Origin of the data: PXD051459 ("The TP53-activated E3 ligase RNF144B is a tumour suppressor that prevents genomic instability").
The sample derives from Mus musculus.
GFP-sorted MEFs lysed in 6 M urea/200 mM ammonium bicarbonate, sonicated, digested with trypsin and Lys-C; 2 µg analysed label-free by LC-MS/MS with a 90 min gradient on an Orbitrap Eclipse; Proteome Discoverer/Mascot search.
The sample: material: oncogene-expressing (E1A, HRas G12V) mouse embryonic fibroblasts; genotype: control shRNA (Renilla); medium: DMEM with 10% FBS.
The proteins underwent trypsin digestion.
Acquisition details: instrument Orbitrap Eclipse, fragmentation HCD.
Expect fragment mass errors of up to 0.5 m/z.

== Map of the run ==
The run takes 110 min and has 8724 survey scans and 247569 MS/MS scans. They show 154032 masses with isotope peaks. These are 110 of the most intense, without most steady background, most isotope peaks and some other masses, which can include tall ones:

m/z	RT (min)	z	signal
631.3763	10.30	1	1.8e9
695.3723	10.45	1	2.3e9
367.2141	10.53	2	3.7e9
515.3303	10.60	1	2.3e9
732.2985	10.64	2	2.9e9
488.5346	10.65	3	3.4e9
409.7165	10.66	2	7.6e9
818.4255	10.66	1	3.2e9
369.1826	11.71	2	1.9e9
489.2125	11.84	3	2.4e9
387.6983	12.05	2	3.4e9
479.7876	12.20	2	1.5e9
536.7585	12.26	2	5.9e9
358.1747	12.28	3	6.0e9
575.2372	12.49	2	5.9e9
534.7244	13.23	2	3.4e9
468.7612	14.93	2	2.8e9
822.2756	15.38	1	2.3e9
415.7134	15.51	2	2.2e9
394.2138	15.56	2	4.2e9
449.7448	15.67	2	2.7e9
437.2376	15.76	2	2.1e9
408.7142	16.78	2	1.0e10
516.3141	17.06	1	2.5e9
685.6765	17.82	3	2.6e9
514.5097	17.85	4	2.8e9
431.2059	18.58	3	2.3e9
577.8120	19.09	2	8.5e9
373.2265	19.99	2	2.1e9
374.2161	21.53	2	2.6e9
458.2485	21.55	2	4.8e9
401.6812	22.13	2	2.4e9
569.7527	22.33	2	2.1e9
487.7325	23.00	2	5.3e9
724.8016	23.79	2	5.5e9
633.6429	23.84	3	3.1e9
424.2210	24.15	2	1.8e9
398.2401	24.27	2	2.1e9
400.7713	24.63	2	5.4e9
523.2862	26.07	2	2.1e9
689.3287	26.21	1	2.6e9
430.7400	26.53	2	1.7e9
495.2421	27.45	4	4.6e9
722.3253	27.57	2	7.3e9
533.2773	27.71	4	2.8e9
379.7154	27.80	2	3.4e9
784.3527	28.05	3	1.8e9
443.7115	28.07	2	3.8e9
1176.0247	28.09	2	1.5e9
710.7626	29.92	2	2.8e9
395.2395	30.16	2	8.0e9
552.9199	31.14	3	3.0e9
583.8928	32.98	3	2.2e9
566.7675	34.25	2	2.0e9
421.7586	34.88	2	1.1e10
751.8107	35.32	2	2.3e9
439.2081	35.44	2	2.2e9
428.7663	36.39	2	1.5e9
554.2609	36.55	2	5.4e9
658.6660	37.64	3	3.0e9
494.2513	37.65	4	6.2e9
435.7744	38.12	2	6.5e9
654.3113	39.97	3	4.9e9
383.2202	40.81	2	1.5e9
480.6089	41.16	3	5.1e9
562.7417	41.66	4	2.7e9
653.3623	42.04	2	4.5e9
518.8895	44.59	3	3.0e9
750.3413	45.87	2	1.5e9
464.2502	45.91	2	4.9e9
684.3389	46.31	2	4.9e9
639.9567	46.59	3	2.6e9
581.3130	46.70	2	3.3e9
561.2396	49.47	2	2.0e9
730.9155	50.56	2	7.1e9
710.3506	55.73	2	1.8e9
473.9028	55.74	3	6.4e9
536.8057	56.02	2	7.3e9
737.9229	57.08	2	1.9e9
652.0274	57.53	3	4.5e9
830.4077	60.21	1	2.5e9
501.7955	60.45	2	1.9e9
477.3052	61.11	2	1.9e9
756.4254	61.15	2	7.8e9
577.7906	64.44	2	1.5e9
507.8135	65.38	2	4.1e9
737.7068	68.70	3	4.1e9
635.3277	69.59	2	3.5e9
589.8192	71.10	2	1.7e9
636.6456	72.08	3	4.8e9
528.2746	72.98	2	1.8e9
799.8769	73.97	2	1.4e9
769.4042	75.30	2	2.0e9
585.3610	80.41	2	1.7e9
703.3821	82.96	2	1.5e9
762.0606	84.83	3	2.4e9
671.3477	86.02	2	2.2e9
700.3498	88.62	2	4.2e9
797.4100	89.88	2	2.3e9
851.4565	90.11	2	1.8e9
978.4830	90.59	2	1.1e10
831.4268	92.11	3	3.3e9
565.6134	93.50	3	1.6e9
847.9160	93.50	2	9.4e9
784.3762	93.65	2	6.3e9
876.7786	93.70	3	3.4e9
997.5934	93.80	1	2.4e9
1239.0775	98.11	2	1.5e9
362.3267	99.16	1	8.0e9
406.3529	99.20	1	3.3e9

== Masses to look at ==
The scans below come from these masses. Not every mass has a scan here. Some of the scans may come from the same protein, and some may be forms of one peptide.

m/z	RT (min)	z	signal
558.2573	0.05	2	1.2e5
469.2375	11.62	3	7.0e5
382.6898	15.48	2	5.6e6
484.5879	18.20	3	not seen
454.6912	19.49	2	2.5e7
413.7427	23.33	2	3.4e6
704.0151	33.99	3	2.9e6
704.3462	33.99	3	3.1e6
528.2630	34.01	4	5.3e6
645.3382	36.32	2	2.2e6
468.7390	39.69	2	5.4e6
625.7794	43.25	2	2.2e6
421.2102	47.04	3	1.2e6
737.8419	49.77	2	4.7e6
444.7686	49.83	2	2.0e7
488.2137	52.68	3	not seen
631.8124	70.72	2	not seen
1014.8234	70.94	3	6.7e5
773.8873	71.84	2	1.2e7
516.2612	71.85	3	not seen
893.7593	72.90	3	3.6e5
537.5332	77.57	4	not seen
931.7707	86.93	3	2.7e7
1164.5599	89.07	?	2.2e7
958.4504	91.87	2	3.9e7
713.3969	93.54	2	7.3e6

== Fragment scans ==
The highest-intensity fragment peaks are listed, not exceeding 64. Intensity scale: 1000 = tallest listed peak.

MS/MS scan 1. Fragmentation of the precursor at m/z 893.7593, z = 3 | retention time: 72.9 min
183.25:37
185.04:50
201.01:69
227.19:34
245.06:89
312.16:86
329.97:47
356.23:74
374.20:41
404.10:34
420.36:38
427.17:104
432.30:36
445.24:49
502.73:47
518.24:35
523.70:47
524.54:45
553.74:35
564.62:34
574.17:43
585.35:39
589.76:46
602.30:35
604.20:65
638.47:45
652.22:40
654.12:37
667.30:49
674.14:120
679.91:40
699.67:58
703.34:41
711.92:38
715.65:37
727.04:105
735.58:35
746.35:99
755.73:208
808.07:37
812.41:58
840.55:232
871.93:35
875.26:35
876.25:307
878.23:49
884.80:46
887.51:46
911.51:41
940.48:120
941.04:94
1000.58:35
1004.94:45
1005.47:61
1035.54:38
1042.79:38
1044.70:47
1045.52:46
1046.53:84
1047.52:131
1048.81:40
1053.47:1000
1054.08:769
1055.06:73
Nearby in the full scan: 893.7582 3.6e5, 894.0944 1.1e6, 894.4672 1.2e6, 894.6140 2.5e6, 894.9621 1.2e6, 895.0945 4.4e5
Ranked matches:
1. EAEDEPEEAGLGPGARPGGLSGLWER [90%]
Identified fragments: y21++ at 1053.47; y18++ at 876.25; y17++ at 840.55; y15++ at 755.73; y19++ at 940.48; y14++ or b15++ at 727.04; b4-H2O at 427.17; b3-H2O at 312.16; b2 at 201.01; b4 at 445.24; b5 at 574.17; y4-H2O at 585.35

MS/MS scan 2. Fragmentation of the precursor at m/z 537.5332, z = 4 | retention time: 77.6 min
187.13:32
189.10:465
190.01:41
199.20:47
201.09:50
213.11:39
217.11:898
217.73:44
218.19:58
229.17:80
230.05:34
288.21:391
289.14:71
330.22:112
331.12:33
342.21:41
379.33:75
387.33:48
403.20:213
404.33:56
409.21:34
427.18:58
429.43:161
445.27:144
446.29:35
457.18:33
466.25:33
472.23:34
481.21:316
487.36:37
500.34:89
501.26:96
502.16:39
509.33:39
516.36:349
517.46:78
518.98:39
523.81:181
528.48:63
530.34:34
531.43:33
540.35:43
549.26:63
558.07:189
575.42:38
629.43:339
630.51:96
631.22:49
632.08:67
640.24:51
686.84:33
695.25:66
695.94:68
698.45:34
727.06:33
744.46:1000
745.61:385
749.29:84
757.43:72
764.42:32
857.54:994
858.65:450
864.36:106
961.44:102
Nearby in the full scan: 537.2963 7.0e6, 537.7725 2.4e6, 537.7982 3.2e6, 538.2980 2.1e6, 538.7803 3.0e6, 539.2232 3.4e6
Ranked matches:
1. RVFGDMTGHLFQPC(+57.02)LVLR with an M+1 precursor [99%]
Identified fragments: y2 at 288.21; y12+++ at 481.21; b3 at 403.20; b10++ at 558.07; b8 at 864.36; b9++ at 501.26; y4 at 500.34; y6 at 757.43; y3 at 387.33; b5 at 575.42

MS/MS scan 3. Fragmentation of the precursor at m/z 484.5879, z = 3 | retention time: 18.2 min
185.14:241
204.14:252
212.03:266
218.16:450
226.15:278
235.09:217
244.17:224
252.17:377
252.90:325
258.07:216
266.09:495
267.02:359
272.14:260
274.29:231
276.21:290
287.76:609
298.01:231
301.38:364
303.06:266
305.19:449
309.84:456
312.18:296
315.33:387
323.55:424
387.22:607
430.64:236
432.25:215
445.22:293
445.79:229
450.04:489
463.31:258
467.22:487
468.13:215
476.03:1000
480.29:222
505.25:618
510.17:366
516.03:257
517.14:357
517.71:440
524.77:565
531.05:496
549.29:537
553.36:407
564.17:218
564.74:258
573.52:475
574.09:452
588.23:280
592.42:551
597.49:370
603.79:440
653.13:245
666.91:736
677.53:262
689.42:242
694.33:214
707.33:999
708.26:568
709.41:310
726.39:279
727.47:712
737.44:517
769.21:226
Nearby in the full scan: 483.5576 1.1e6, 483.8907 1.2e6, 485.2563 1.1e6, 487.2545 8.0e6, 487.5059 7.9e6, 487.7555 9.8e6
Ranked matches:
1. VPHNTPVDSTVSAK [99%]
Identified fragments: y7 at 707.33; y5 at 505.25; y7 isotope at 708.26; b10++ at 524.77; y6 at 592.42; b5 at 549.29; y2 at 218.16; y3 at 305.19; b8++ at 430.64

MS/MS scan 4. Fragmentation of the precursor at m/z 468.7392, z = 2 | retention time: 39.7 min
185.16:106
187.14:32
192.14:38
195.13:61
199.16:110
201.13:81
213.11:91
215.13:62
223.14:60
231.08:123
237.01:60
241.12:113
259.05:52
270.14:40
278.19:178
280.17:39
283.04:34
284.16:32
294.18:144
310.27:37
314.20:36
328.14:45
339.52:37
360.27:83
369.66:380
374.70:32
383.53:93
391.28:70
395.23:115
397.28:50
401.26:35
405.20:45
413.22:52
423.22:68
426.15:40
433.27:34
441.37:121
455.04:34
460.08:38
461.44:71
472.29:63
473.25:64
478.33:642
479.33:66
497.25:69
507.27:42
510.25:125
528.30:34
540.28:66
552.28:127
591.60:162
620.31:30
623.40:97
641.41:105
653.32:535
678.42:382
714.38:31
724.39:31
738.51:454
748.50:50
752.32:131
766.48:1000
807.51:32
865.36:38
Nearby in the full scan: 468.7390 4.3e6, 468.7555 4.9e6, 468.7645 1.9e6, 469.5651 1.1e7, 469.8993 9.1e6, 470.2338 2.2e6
Ranked matches:
1. EESISLMK [98%]
Identified fragments: y4 at 478.33; y6 at 678.42; y2 at 278.19; y5 at 591.60; a2 at 231.08; b4-H2O at 441.37; b2-H2O at 241.12; b6-H2O at 641.41; y3 at 391.28; y4 isotope at 479.33; b2 at 259.05; b3-H2O at 328.14; b5-H2O at 528.30; y7 at 807.51

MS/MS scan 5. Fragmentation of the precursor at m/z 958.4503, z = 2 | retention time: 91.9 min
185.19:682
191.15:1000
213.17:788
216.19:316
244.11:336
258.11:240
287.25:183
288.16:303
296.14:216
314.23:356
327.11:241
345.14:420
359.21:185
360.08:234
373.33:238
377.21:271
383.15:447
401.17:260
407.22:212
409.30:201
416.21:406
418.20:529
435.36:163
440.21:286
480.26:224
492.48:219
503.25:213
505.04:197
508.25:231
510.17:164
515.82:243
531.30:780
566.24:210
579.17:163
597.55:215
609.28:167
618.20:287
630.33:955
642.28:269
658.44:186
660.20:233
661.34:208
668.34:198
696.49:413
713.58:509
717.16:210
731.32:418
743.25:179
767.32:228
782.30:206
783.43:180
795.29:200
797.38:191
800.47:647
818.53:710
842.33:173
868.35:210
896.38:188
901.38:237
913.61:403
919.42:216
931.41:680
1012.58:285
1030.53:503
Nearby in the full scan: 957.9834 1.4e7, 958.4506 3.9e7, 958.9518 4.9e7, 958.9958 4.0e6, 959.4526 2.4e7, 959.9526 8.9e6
Ranked matches:
1. LVTSPC(+57.02)C(+57.02)IVTSTYGWTA [99%]
Identified fragments: y2 at 191.15; a6 at 630.33; b2 at 213.17; a2 at 185.19; b8 at 931.41; b9 at 1030.53; b3 at 314.23; b9-H2O at 1012.58; y3 at 377.21; b4 at 401.17; a4 at 373.33; y7-H2O at 767.32; b5-H2O at 480.26; b3-H2O at 296.14; b6 at 658.44; y3-H2O at 359.21

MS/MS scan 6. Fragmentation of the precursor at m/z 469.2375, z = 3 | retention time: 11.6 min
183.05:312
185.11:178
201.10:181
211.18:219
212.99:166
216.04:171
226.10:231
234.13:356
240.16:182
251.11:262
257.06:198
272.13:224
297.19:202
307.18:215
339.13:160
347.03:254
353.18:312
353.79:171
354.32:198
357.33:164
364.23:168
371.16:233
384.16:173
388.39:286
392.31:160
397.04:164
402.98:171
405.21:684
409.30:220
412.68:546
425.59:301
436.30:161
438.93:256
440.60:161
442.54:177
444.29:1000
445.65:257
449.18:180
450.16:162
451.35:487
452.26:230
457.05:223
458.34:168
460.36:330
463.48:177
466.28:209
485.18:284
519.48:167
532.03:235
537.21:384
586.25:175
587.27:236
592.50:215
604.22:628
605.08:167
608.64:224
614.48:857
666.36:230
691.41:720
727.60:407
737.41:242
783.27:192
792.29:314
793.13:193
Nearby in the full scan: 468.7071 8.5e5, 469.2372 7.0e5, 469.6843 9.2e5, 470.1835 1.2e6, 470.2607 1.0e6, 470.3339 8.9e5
Ranked matches:
1. KPASTETSC(+57.02)PLSK [99%]
Identified fragments: y4 at 444.29; y6 at 691.41; y5 at 604.22; y2 at 234.13; y7 at 792.29; b5 at 485.18; y3 at 347.03; y5-NH3 or b11++ at 587.27; b2 at 226.10; b3 at 297.19; y7 isotope at 793.13; parent-H2O+++ at 463.48; b4 at 384.16; y2-H2O at 216.04; y5 isotope at 605.08

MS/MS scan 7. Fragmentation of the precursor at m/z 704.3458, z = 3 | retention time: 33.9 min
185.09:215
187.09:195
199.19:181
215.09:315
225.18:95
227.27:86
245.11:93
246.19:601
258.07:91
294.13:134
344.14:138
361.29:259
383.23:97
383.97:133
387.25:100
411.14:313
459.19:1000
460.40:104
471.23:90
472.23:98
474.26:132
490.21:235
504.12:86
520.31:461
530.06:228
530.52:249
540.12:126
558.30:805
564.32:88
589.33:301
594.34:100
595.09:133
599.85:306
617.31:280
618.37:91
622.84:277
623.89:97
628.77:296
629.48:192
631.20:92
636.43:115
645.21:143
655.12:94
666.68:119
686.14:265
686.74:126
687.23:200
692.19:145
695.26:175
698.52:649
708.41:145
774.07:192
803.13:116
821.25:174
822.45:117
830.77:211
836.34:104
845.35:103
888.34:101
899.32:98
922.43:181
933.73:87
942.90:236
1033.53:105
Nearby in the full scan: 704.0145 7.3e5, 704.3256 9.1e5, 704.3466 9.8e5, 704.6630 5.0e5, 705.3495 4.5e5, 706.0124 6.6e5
Ranked matches:
1. LLSHLEETQHTISTDEEK with an M+1 precursor [55%]
2. LLSHLEETQ(+0.98)HTISTDEEK [30%]
Identified fragments for the leading candidate: y4 at 520.31; y7++ at 411.14; y15+++ at 599.85; y9++ at 530.52; y14++ at 830.77; y13++ at 774.07; a2 at 199.19; y8 at 922.43; y7 at 821.25; y6 at 708.41; b11++ or y11++ at 645.21; b10++ at 595.09; y10++ at 594.34; b5 at 564.32; b2 at 227.27

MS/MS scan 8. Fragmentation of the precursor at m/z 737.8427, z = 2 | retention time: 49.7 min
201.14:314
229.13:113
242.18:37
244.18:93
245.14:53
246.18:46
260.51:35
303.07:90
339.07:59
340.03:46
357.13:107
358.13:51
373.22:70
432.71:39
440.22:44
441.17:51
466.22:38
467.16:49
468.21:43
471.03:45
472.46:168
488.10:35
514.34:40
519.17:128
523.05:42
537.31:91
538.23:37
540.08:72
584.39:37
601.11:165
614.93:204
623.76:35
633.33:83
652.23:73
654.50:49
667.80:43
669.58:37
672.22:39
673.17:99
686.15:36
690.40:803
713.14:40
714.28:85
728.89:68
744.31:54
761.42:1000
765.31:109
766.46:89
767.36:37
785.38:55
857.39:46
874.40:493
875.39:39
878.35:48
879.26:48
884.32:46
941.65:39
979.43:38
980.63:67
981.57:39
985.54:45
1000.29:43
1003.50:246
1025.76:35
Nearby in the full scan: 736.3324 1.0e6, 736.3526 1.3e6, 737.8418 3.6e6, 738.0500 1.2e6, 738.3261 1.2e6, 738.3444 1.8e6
Ranked matches:
1. DLQDELAGNSEQR [99%]
Identified fragments: y7 at 761.42; y6 at 690.40; y8 at 874.40; a2 at 201.14; y9 at 1003.50; y11-H2O++ at 614.93; b4 at 472.46; b5 at 601.11; y4 at 519.17; b2 at 229.13; b3 at 357.13; y6-NH3 at 673.17; y2 at 303.07; b6 at 714.28; y5 at 633.33; b3-H2O at 339.07; b7 at 785.38; y7-NH3 at 744.31; y8-NH3 at 857.39; y9-H2O at 985.54; y6-H2O at 672.22; y8 isotope at 875.39

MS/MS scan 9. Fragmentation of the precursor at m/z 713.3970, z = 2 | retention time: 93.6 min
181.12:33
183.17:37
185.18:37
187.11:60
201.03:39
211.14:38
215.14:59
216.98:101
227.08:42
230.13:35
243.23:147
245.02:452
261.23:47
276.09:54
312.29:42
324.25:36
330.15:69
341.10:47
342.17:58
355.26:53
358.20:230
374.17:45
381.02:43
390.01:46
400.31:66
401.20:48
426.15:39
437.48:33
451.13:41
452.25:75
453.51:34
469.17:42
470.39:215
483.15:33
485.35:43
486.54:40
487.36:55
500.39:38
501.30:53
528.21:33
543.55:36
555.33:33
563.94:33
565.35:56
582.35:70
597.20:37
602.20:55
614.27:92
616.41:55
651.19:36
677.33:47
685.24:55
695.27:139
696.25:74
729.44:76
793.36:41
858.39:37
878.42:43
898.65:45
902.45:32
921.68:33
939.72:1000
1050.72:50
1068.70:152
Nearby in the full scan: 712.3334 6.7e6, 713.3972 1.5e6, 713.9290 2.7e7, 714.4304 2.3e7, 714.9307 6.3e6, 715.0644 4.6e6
Ranked matches:
1. DELEPLLQLVEK [99%]
Identified fragments: y8 at 939.72; b2 at 245.02; b3 at 358.20; y8++ or y4-H2O at 470.39; y9 at 1068.70; a2 at 216.98; y6 at 729.44; a3 at 330.15; y5 at 616.41; b4 at 487.36; y2 at 276.09; y9-H2O at 1050.72; b4-H2O at 469.17; b2-H2O at 227.08

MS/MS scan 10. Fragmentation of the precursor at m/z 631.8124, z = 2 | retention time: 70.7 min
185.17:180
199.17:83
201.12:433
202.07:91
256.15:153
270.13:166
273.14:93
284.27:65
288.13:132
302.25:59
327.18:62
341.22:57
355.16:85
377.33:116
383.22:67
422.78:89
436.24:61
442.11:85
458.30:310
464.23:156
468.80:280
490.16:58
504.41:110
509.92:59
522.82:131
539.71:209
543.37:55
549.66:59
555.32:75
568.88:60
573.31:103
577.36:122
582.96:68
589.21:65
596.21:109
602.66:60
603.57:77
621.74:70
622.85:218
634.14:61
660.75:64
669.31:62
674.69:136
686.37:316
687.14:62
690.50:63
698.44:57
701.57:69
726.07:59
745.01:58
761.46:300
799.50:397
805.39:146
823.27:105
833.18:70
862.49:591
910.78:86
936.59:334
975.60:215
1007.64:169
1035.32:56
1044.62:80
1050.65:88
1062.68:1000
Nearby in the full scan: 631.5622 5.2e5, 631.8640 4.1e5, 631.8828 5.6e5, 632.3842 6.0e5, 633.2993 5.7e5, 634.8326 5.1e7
Ranked matches:
1. AESEC(+57.02)ERLIR [98%]
Identified fragments: y8 at 1062.68; b7 at 862.49; b2 at 201.12; y5 at 686.37; parent-H2O++ at 622.85; y7 or b8 at 975.60; b3-H2O at 270.13; b3 or y2 at 288.13; b5 at 577.36; y8-H2O at 1044.62; y3-H2O at 383.22

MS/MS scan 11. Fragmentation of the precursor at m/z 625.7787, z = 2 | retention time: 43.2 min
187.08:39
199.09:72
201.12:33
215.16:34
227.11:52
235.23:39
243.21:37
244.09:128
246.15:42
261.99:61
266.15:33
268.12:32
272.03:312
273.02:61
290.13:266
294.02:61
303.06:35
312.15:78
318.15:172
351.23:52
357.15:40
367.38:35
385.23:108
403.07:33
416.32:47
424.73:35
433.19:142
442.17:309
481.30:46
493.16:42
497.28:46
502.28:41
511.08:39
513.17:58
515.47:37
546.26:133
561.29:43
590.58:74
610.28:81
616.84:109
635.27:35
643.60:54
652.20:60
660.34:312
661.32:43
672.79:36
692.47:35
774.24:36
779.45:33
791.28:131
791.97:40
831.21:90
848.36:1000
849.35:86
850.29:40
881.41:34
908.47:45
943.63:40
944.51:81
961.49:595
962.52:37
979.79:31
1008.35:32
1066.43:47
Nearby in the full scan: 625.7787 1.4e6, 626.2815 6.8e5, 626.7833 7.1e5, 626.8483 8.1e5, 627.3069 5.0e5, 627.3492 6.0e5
Ranked matches:
1. EC(+57.02)LGMNLDGNK [99%]
Identified fragments: y8 at 848.36; y9 at 961.49; b2-H2O at 272.03; y6 at 660.34; b4-H2O at 442.17; b2 at 290.13; y3 at 318.15; y4 at 433.19; y5 at 546.26; y7 at 791.28; y2-NH3 at 244.09; parent-H2O++ at 616.84; b3-H2O at 385.23; y8 isotope at 849.35; y9-NH3 at 944.51; a2 at 261.99; y9++ at 481.30; y10++ at 561.29; y6 isotope at 661.32; y2-H2O at 243.21; y9 isotope at 962.52; y8++ at 424.73; b3 at 403.07

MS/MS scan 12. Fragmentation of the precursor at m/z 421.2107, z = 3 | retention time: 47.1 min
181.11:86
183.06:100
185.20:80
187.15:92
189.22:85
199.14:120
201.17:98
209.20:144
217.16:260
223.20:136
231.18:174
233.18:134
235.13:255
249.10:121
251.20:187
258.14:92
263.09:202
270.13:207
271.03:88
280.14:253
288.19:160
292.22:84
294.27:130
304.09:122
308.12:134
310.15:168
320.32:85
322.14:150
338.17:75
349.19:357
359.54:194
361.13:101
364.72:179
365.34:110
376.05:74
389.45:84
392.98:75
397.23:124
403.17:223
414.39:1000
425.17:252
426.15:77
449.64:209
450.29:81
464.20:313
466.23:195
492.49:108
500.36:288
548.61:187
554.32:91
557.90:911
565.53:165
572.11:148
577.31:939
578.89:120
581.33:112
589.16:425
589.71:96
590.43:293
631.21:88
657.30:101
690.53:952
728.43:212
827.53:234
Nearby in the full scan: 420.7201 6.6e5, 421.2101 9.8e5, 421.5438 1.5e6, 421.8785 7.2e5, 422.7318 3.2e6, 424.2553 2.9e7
Ranked matches:
1. FDTAHILDSSR [99%]
Identified fragments: y7++ at 414.39; y6 at 690.53; y5 at 577.31; y10++ at 557.90; y3 at 349.19; y4 at 464.20; y9++ at 500.36; a2 at 235.13; y7 at 827.53; b2 at 263.09

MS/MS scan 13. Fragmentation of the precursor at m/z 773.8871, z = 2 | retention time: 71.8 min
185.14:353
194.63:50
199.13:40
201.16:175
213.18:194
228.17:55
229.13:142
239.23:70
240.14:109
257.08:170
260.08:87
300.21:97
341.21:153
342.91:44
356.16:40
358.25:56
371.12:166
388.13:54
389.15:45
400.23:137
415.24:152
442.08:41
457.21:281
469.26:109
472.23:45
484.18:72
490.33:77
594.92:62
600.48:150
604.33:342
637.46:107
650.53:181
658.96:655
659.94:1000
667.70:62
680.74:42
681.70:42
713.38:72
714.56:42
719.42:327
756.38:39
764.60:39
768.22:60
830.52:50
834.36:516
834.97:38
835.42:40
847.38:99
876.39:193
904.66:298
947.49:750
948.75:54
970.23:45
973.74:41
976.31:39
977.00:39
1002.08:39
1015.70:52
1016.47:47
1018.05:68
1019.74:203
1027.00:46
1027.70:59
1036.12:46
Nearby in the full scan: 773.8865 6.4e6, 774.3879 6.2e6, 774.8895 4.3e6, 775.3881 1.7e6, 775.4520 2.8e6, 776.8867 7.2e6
Ranked matches:
1. LVQQMLDDFGPQR [99%]
Identified fragments: y8 at 947.49; y11-H2O++ at 658.96; y7 at 834.36; a2 at 185.14; y5 at 604.33; y6 at 719.42; y4 at 457.21; b2 at 213.18; b3 at 341.21; b5 at 600.48; y3 at 400.23; b4 at 469.26; b6 at 713.38; b6 isotope at 714.56

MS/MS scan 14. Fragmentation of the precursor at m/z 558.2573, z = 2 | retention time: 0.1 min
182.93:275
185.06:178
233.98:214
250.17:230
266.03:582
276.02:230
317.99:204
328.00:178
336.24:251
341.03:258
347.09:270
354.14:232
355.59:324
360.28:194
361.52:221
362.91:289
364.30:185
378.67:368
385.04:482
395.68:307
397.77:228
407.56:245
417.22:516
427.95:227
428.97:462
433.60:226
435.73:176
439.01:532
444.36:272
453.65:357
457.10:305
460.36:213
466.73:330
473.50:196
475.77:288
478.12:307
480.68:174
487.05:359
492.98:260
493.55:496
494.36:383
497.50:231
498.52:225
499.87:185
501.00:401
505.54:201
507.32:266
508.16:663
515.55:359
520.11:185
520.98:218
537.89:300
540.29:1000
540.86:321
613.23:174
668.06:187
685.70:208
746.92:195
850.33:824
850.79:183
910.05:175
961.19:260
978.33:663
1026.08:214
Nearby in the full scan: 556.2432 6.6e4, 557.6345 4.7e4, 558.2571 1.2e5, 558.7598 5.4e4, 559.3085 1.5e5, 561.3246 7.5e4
Ranked matches:
1. HQDDTATATR [98%]
Identified fragments: y8 at 850.33; y9 at 978.33; b2 at 266.03; b7++ at 385.04; b4-H2O at 478.12; y3 at 347.09; y2 at 276.02; b6 at 668.06

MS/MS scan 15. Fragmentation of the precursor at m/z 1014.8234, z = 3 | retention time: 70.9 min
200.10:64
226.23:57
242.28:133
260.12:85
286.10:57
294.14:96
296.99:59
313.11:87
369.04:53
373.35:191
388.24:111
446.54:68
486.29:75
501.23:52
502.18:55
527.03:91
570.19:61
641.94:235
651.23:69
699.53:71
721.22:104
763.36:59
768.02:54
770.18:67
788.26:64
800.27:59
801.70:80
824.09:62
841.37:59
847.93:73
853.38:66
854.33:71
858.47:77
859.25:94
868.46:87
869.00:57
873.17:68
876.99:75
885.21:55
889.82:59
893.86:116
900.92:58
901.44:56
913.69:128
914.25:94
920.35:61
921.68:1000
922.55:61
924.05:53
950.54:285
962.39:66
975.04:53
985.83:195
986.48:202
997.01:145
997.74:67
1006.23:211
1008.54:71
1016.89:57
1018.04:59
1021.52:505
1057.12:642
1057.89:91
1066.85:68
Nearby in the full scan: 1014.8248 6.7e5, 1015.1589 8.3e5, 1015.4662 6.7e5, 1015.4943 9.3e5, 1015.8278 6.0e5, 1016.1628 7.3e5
Ranked matches:
1. TALQSGDDAAAAEPFAEDSC(+57.02)AARPLALPAR [90%]
Identified fragments: y17++ at 921.68; y20++ at 1057.12; y19++ at 1021.52; y12++ at 641.94; y18++ at 986.48; b9 at 859.25; y5 at 527.03; b8-H2O at 770.18; b8 at 788.26; b3 at 286.10; b5 at 501.23

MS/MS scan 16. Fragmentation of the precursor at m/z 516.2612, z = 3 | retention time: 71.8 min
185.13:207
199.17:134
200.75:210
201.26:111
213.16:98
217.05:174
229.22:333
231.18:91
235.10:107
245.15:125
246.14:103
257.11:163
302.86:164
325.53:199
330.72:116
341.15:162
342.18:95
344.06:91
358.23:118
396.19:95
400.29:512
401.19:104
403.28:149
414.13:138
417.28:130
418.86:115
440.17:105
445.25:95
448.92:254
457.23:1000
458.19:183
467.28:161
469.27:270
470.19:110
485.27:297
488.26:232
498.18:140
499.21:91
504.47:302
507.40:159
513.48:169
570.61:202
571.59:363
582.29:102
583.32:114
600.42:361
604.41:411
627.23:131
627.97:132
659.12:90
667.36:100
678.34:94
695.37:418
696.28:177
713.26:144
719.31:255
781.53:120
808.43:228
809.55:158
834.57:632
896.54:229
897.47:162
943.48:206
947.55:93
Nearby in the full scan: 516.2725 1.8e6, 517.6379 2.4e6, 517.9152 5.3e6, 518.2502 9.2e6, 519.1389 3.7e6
Same neutral mass as scan 13, in a different charge state and at about the same time. Recurring here: that scan's b4, b5, y3, y4, y5, y6, y7 and y8.
Ranked matches:
1. LVQQMLDDFGPQR [99%]
Identified fragments: y4 at 457.23; y7 at 834.57; y3 at 400.29; y5 at 604.41; b5 at 600.42; y4++ at 229.22; b4 at 469.27; y6 at 719.31; a2 at 185.13; b8 at 943.48; y4 isotope at 458.19; b3 at 341.15; b5-NH3 at 583.32; b4 isotope at 470.19; y3 isotope at 401.19; b5-H2O at 582.29; b2 at 213.16; y8 at 947.55

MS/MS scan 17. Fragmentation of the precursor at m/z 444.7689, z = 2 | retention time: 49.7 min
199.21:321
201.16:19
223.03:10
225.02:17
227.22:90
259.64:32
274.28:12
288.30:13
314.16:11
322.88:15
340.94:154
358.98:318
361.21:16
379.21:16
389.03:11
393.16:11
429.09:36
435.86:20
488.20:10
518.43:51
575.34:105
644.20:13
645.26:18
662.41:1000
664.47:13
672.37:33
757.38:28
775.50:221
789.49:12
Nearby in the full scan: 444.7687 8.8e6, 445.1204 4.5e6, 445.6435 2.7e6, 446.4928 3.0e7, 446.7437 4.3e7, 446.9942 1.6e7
Ranked matches:
1. ILSGPFVR [85%]
Identified fragments: y6 at 662.41; a2 at 199.21; y7 at 775.50; y5 at 575.34; b2 at 227.22; y4 at 518.43; y4++ at 259.64; y7-H2O at 757.38; y2 at 274.28

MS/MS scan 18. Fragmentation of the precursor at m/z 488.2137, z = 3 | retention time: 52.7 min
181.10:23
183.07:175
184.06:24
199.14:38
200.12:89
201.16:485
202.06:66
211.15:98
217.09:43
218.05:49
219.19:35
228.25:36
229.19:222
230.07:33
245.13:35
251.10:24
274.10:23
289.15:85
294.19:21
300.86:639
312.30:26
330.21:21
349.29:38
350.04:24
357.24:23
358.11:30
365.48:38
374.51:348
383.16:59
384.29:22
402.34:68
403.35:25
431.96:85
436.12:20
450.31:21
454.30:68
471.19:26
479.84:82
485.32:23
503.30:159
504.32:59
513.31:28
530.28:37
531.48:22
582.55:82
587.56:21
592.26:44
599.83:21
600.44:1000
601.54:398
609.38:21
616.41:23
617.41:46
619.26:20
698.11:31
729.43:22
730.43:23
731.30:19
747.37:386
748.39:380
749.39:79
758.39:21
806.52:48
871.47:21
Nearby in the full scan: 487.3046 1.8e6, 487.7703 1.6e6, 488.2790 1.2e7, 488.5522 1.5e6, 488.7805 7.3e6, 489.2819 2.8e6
Ranked matches:
1. ENGTGGAEM(+15.99)APADAR [75%]
Identified fragments: y6 at 600.44; y6++ or b3 at 300.86; y6 isotope at 601.54; y7 at 747.37; y7++ at 374.51; y2-NH3 at 229.19; b9++ or y4 at 431.96

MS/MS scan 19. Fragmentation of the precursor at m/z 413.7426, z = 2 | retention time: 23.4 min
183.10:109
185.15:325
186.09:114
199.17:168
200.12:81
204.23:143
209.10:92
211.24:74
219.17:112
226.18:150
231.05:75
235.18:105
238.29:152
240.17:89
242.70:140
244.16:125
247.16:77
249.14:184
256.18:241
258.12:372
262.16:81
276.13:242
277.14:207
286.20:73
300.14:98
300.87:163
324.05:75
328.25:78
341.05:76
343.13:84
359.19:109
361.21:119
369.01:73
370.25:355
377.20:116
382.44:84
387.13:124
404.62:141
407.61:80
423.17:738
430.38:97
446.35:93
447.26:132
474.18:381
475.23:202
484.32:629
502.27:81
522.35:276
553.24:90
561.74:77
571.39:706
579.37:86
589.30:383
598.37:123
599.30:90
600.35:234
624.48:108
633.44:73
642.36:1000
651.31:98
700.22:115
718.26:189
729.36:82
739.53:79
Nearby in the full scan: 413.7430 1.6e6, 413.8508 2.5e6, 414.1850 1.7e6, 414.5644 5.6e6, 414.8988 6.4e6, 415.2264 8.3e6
Ranked matches:
1. SPASPLVR [99%]
Identified fragments: y6 at 642.36; y5 at 571.39; y4 at 484.32; y7++ or y3-NH3 at 370.25; b2 at 185.15; b3 at 256.18; y4++ at 242.70; b6 at 553.24; b4 at 343.13; y7 at 739.53; y5++ at 286.20

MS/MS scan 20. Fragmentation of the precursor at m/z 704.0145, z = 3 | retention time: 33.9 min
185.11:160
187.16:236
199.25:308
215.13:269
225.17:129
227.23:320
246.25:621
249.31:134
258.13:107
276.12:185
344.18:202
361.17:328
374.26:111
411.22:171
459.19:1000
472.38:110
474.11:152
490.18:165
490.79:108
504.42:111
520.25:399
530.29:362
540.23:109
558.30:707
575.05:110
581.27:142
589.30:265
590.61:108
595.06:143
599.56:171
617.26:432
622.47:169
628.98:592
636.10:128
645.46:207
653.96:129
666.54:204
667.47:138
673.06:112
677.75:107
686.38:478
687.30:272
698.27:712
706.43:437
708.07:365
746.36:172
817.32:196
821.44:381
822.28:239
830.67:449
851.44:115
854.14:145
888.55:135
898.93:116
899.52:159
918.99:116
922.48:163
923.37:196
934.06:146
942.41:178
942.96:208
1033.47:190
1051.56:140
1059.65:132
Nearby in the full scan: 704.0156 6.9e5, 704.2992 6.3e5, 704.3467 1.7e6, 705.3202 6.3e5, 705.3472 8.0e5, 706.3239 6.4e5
Ranked matches:
1. LLSHLEETQHTISTDEEK [99%]
Identified fragments: parent-H2O+++ at 698.27; y16+++ at 628.98; y14++ at 830.67; y4 at 520.25; y7 at 821.44; y9++ at 530.29; b2 at 227.23; a2 at 199.25; y7 isotope at 822.28; b11++ at 645.46; y2 at 276.12; y16++ at 942.41; y7++ at 411.22; y8 at 922.48; b10++ at 595.06; b9 at 1051.56; y9 at 1059.65; y15++ at 898.93; y2-H2O at 258.13

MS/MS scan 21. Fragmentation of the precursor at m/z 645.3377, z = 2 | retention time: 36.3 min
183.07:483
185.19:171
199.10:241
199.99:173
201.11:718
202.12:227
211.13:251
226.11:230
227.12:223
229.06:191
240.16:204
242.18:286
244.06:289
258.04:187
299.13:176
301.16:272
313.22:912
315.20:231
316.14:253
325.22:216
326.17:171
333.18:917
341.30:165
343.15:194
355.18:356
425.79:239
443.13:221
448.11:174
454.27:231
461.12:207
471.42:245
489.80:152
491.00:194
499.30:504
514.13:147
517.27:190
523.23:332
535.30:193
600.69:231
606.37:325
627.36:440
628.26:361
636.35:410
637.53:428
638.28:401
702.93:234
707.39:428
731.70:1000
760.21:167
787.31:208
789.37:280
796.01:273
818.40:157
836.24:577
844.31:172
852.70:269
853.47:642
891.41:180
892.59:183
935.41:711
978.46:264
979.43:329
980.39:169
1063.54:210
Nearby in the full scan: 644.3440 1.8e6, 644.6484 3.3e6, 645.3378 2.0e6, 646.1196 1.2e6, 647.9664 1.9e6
Ranked matches:
1. LLQVETASN(+0.98)SAR [99%]
Identified fragments: y3 at 333.18; y9 at 935.41; y8 at 836.24; y7 at 707.39; parent-H2O++ at 636.35; b3 at 355.18; y6 at 606.37; y3-NH3 at 316.14; a2 at 199.10; b4 at 454.27; y3-H2O at 315.20; y10 at 1063.54; y5 at 535.30; y2-NH3 at 229.06; y5-H2O at 517.27; y4 at 448.11

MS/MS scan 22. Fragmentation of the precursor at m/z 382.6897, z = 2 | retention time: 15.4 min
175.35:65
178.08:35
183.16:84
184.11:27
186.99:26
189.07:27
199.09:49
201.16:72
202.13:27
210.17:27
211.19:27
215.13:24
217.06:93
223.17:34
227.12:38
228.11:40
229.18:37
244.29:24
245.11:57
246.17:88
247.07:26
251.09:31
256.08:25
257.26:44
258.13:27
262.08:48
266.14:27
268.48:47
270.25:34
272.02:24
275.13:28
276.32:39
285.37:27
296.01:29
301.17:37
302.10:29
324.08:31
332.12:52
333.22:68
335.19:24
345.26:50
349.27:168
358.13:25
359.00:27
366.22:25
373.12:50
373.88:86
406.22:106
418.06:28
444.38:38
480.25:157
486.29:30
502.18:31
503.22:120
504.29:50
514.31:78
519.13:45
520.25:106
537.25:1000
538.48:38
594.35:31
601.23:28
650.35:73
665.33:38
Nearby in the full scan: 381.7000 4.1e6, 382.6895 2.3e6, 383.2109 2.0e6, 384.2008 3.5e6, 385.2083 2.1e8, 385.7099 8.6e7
Ranked matches:
1. GGLGMSSR [99%]
Identified fragments: y5 at 537.25; y3 at 349.27; y4 at 480.25; b6 at 503.22; y5-NH3 at 520.25; parent-H2O++ at 373.88; y6 at 650.35; y2-NH3 at 245.11; b6 isotope at 504.29; y2 at 262.08; b3 at 228.11; b3-H2O at 210.17

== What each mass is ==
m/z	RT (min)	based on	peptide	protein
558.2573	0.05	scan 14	HQDDTATATR	Cc2d1a
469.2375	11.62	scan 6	KPASTETSC(+57.02)PLSK	Inppl1
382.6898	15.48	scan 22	GGLGMSSR	Arhgef1
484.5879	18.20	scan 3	VPHNTPVDSTVSAK	Nbr1
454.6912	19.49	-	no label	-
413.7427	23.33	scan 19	SPASPLVR	Znhit2
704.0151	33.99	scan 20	LLSHLEETQHTISTDEEK	Arhgef1
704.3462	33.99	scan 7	LLSHLEETQHTISTDEEK with an M+1 precursor (uncertain)	Arhgef1
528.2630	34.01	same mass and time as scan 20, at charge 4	LLSHLEETQHTISTDEEK	Arhgef1
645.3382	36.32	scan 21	LLQVETASN(+0.98)SAR	Numa1
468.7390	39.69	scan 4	EESISLMK	Smc3
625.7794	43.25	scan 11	EC(+57.02)LGMNLDGNK	Thumpd3
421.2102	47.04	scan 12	FDTAHILDSSR	Urb2
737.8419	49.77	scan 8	DLQDELAGNSEQR	Smc3
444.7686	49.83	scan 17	ILSGPFVR	Gart
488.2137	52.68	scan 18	ENGTGGAEM(+15.99)APADAR (uncertain)	Arhgef1, if the peptide is right
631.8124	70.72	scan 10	AESEC(+57.02)ERLIR	Numa1
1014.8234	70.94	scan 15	TALQSGDDAAAAEPFAEDSC(+57.02)AARPLALPAR	Znhit2
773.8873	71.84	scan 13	LVQQMLDDFGPQR	Urod
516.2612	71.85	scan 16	LVQQMLDDFGPQR	Urod
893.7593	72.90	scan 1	EAEDEPEEAGLGPGARPGGLSGLWER	Znhit2
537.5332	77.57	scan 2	RVFGDMTGHLFQPC(+57.02)LVLR with an M+1 precursor	Urb2
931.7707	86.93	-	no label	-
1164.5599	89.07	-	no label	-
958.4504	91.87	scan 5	LVTSPC(+57.02)C(+57.02)IVTSTYGWTA	Hsp90aa1
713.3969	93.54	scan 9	DELEPLLQLVEK	Utp3

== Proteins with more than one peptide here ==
- Scans 1, 15 and 19: 3 peptides of Zinc finger HIT domain-containing protein 2 (Znhit2, Q9QY66). These scans cover residues 76-101, 161-190 and 200-207 of its 399 residues.
- Scans 2 and 12: 2 peptides of URB2 ribosome biogenesis 2 homolog (S. cerevisiae) (Urb2, E9Q7L1). These scans cover residues 192-209 and 702-712 of its 1524 residues.
- Scans 4 and 8: 2 peptides of Structural maintenance of chromosomes protein 3 (Smc3, Q9CW03). These scans cover residues 173-180 and 311-323 of its 1217 residues.
- Scans 7, 20 and 22: 2 peptides of Rho guanine nucleotide exchange factor 1 (Arhgef1, Q61210). These scans cover residues 195-212 and 301-308 of its 920 residues. Scan 18 may belong here too.
- Scans 10 and 21: 2 peptides of Nuclear mitotic apparatus protein 1 (Numa1, E9Q7G0). These scans cover residues 793-802 and 1267-1278 of its 2094 residues.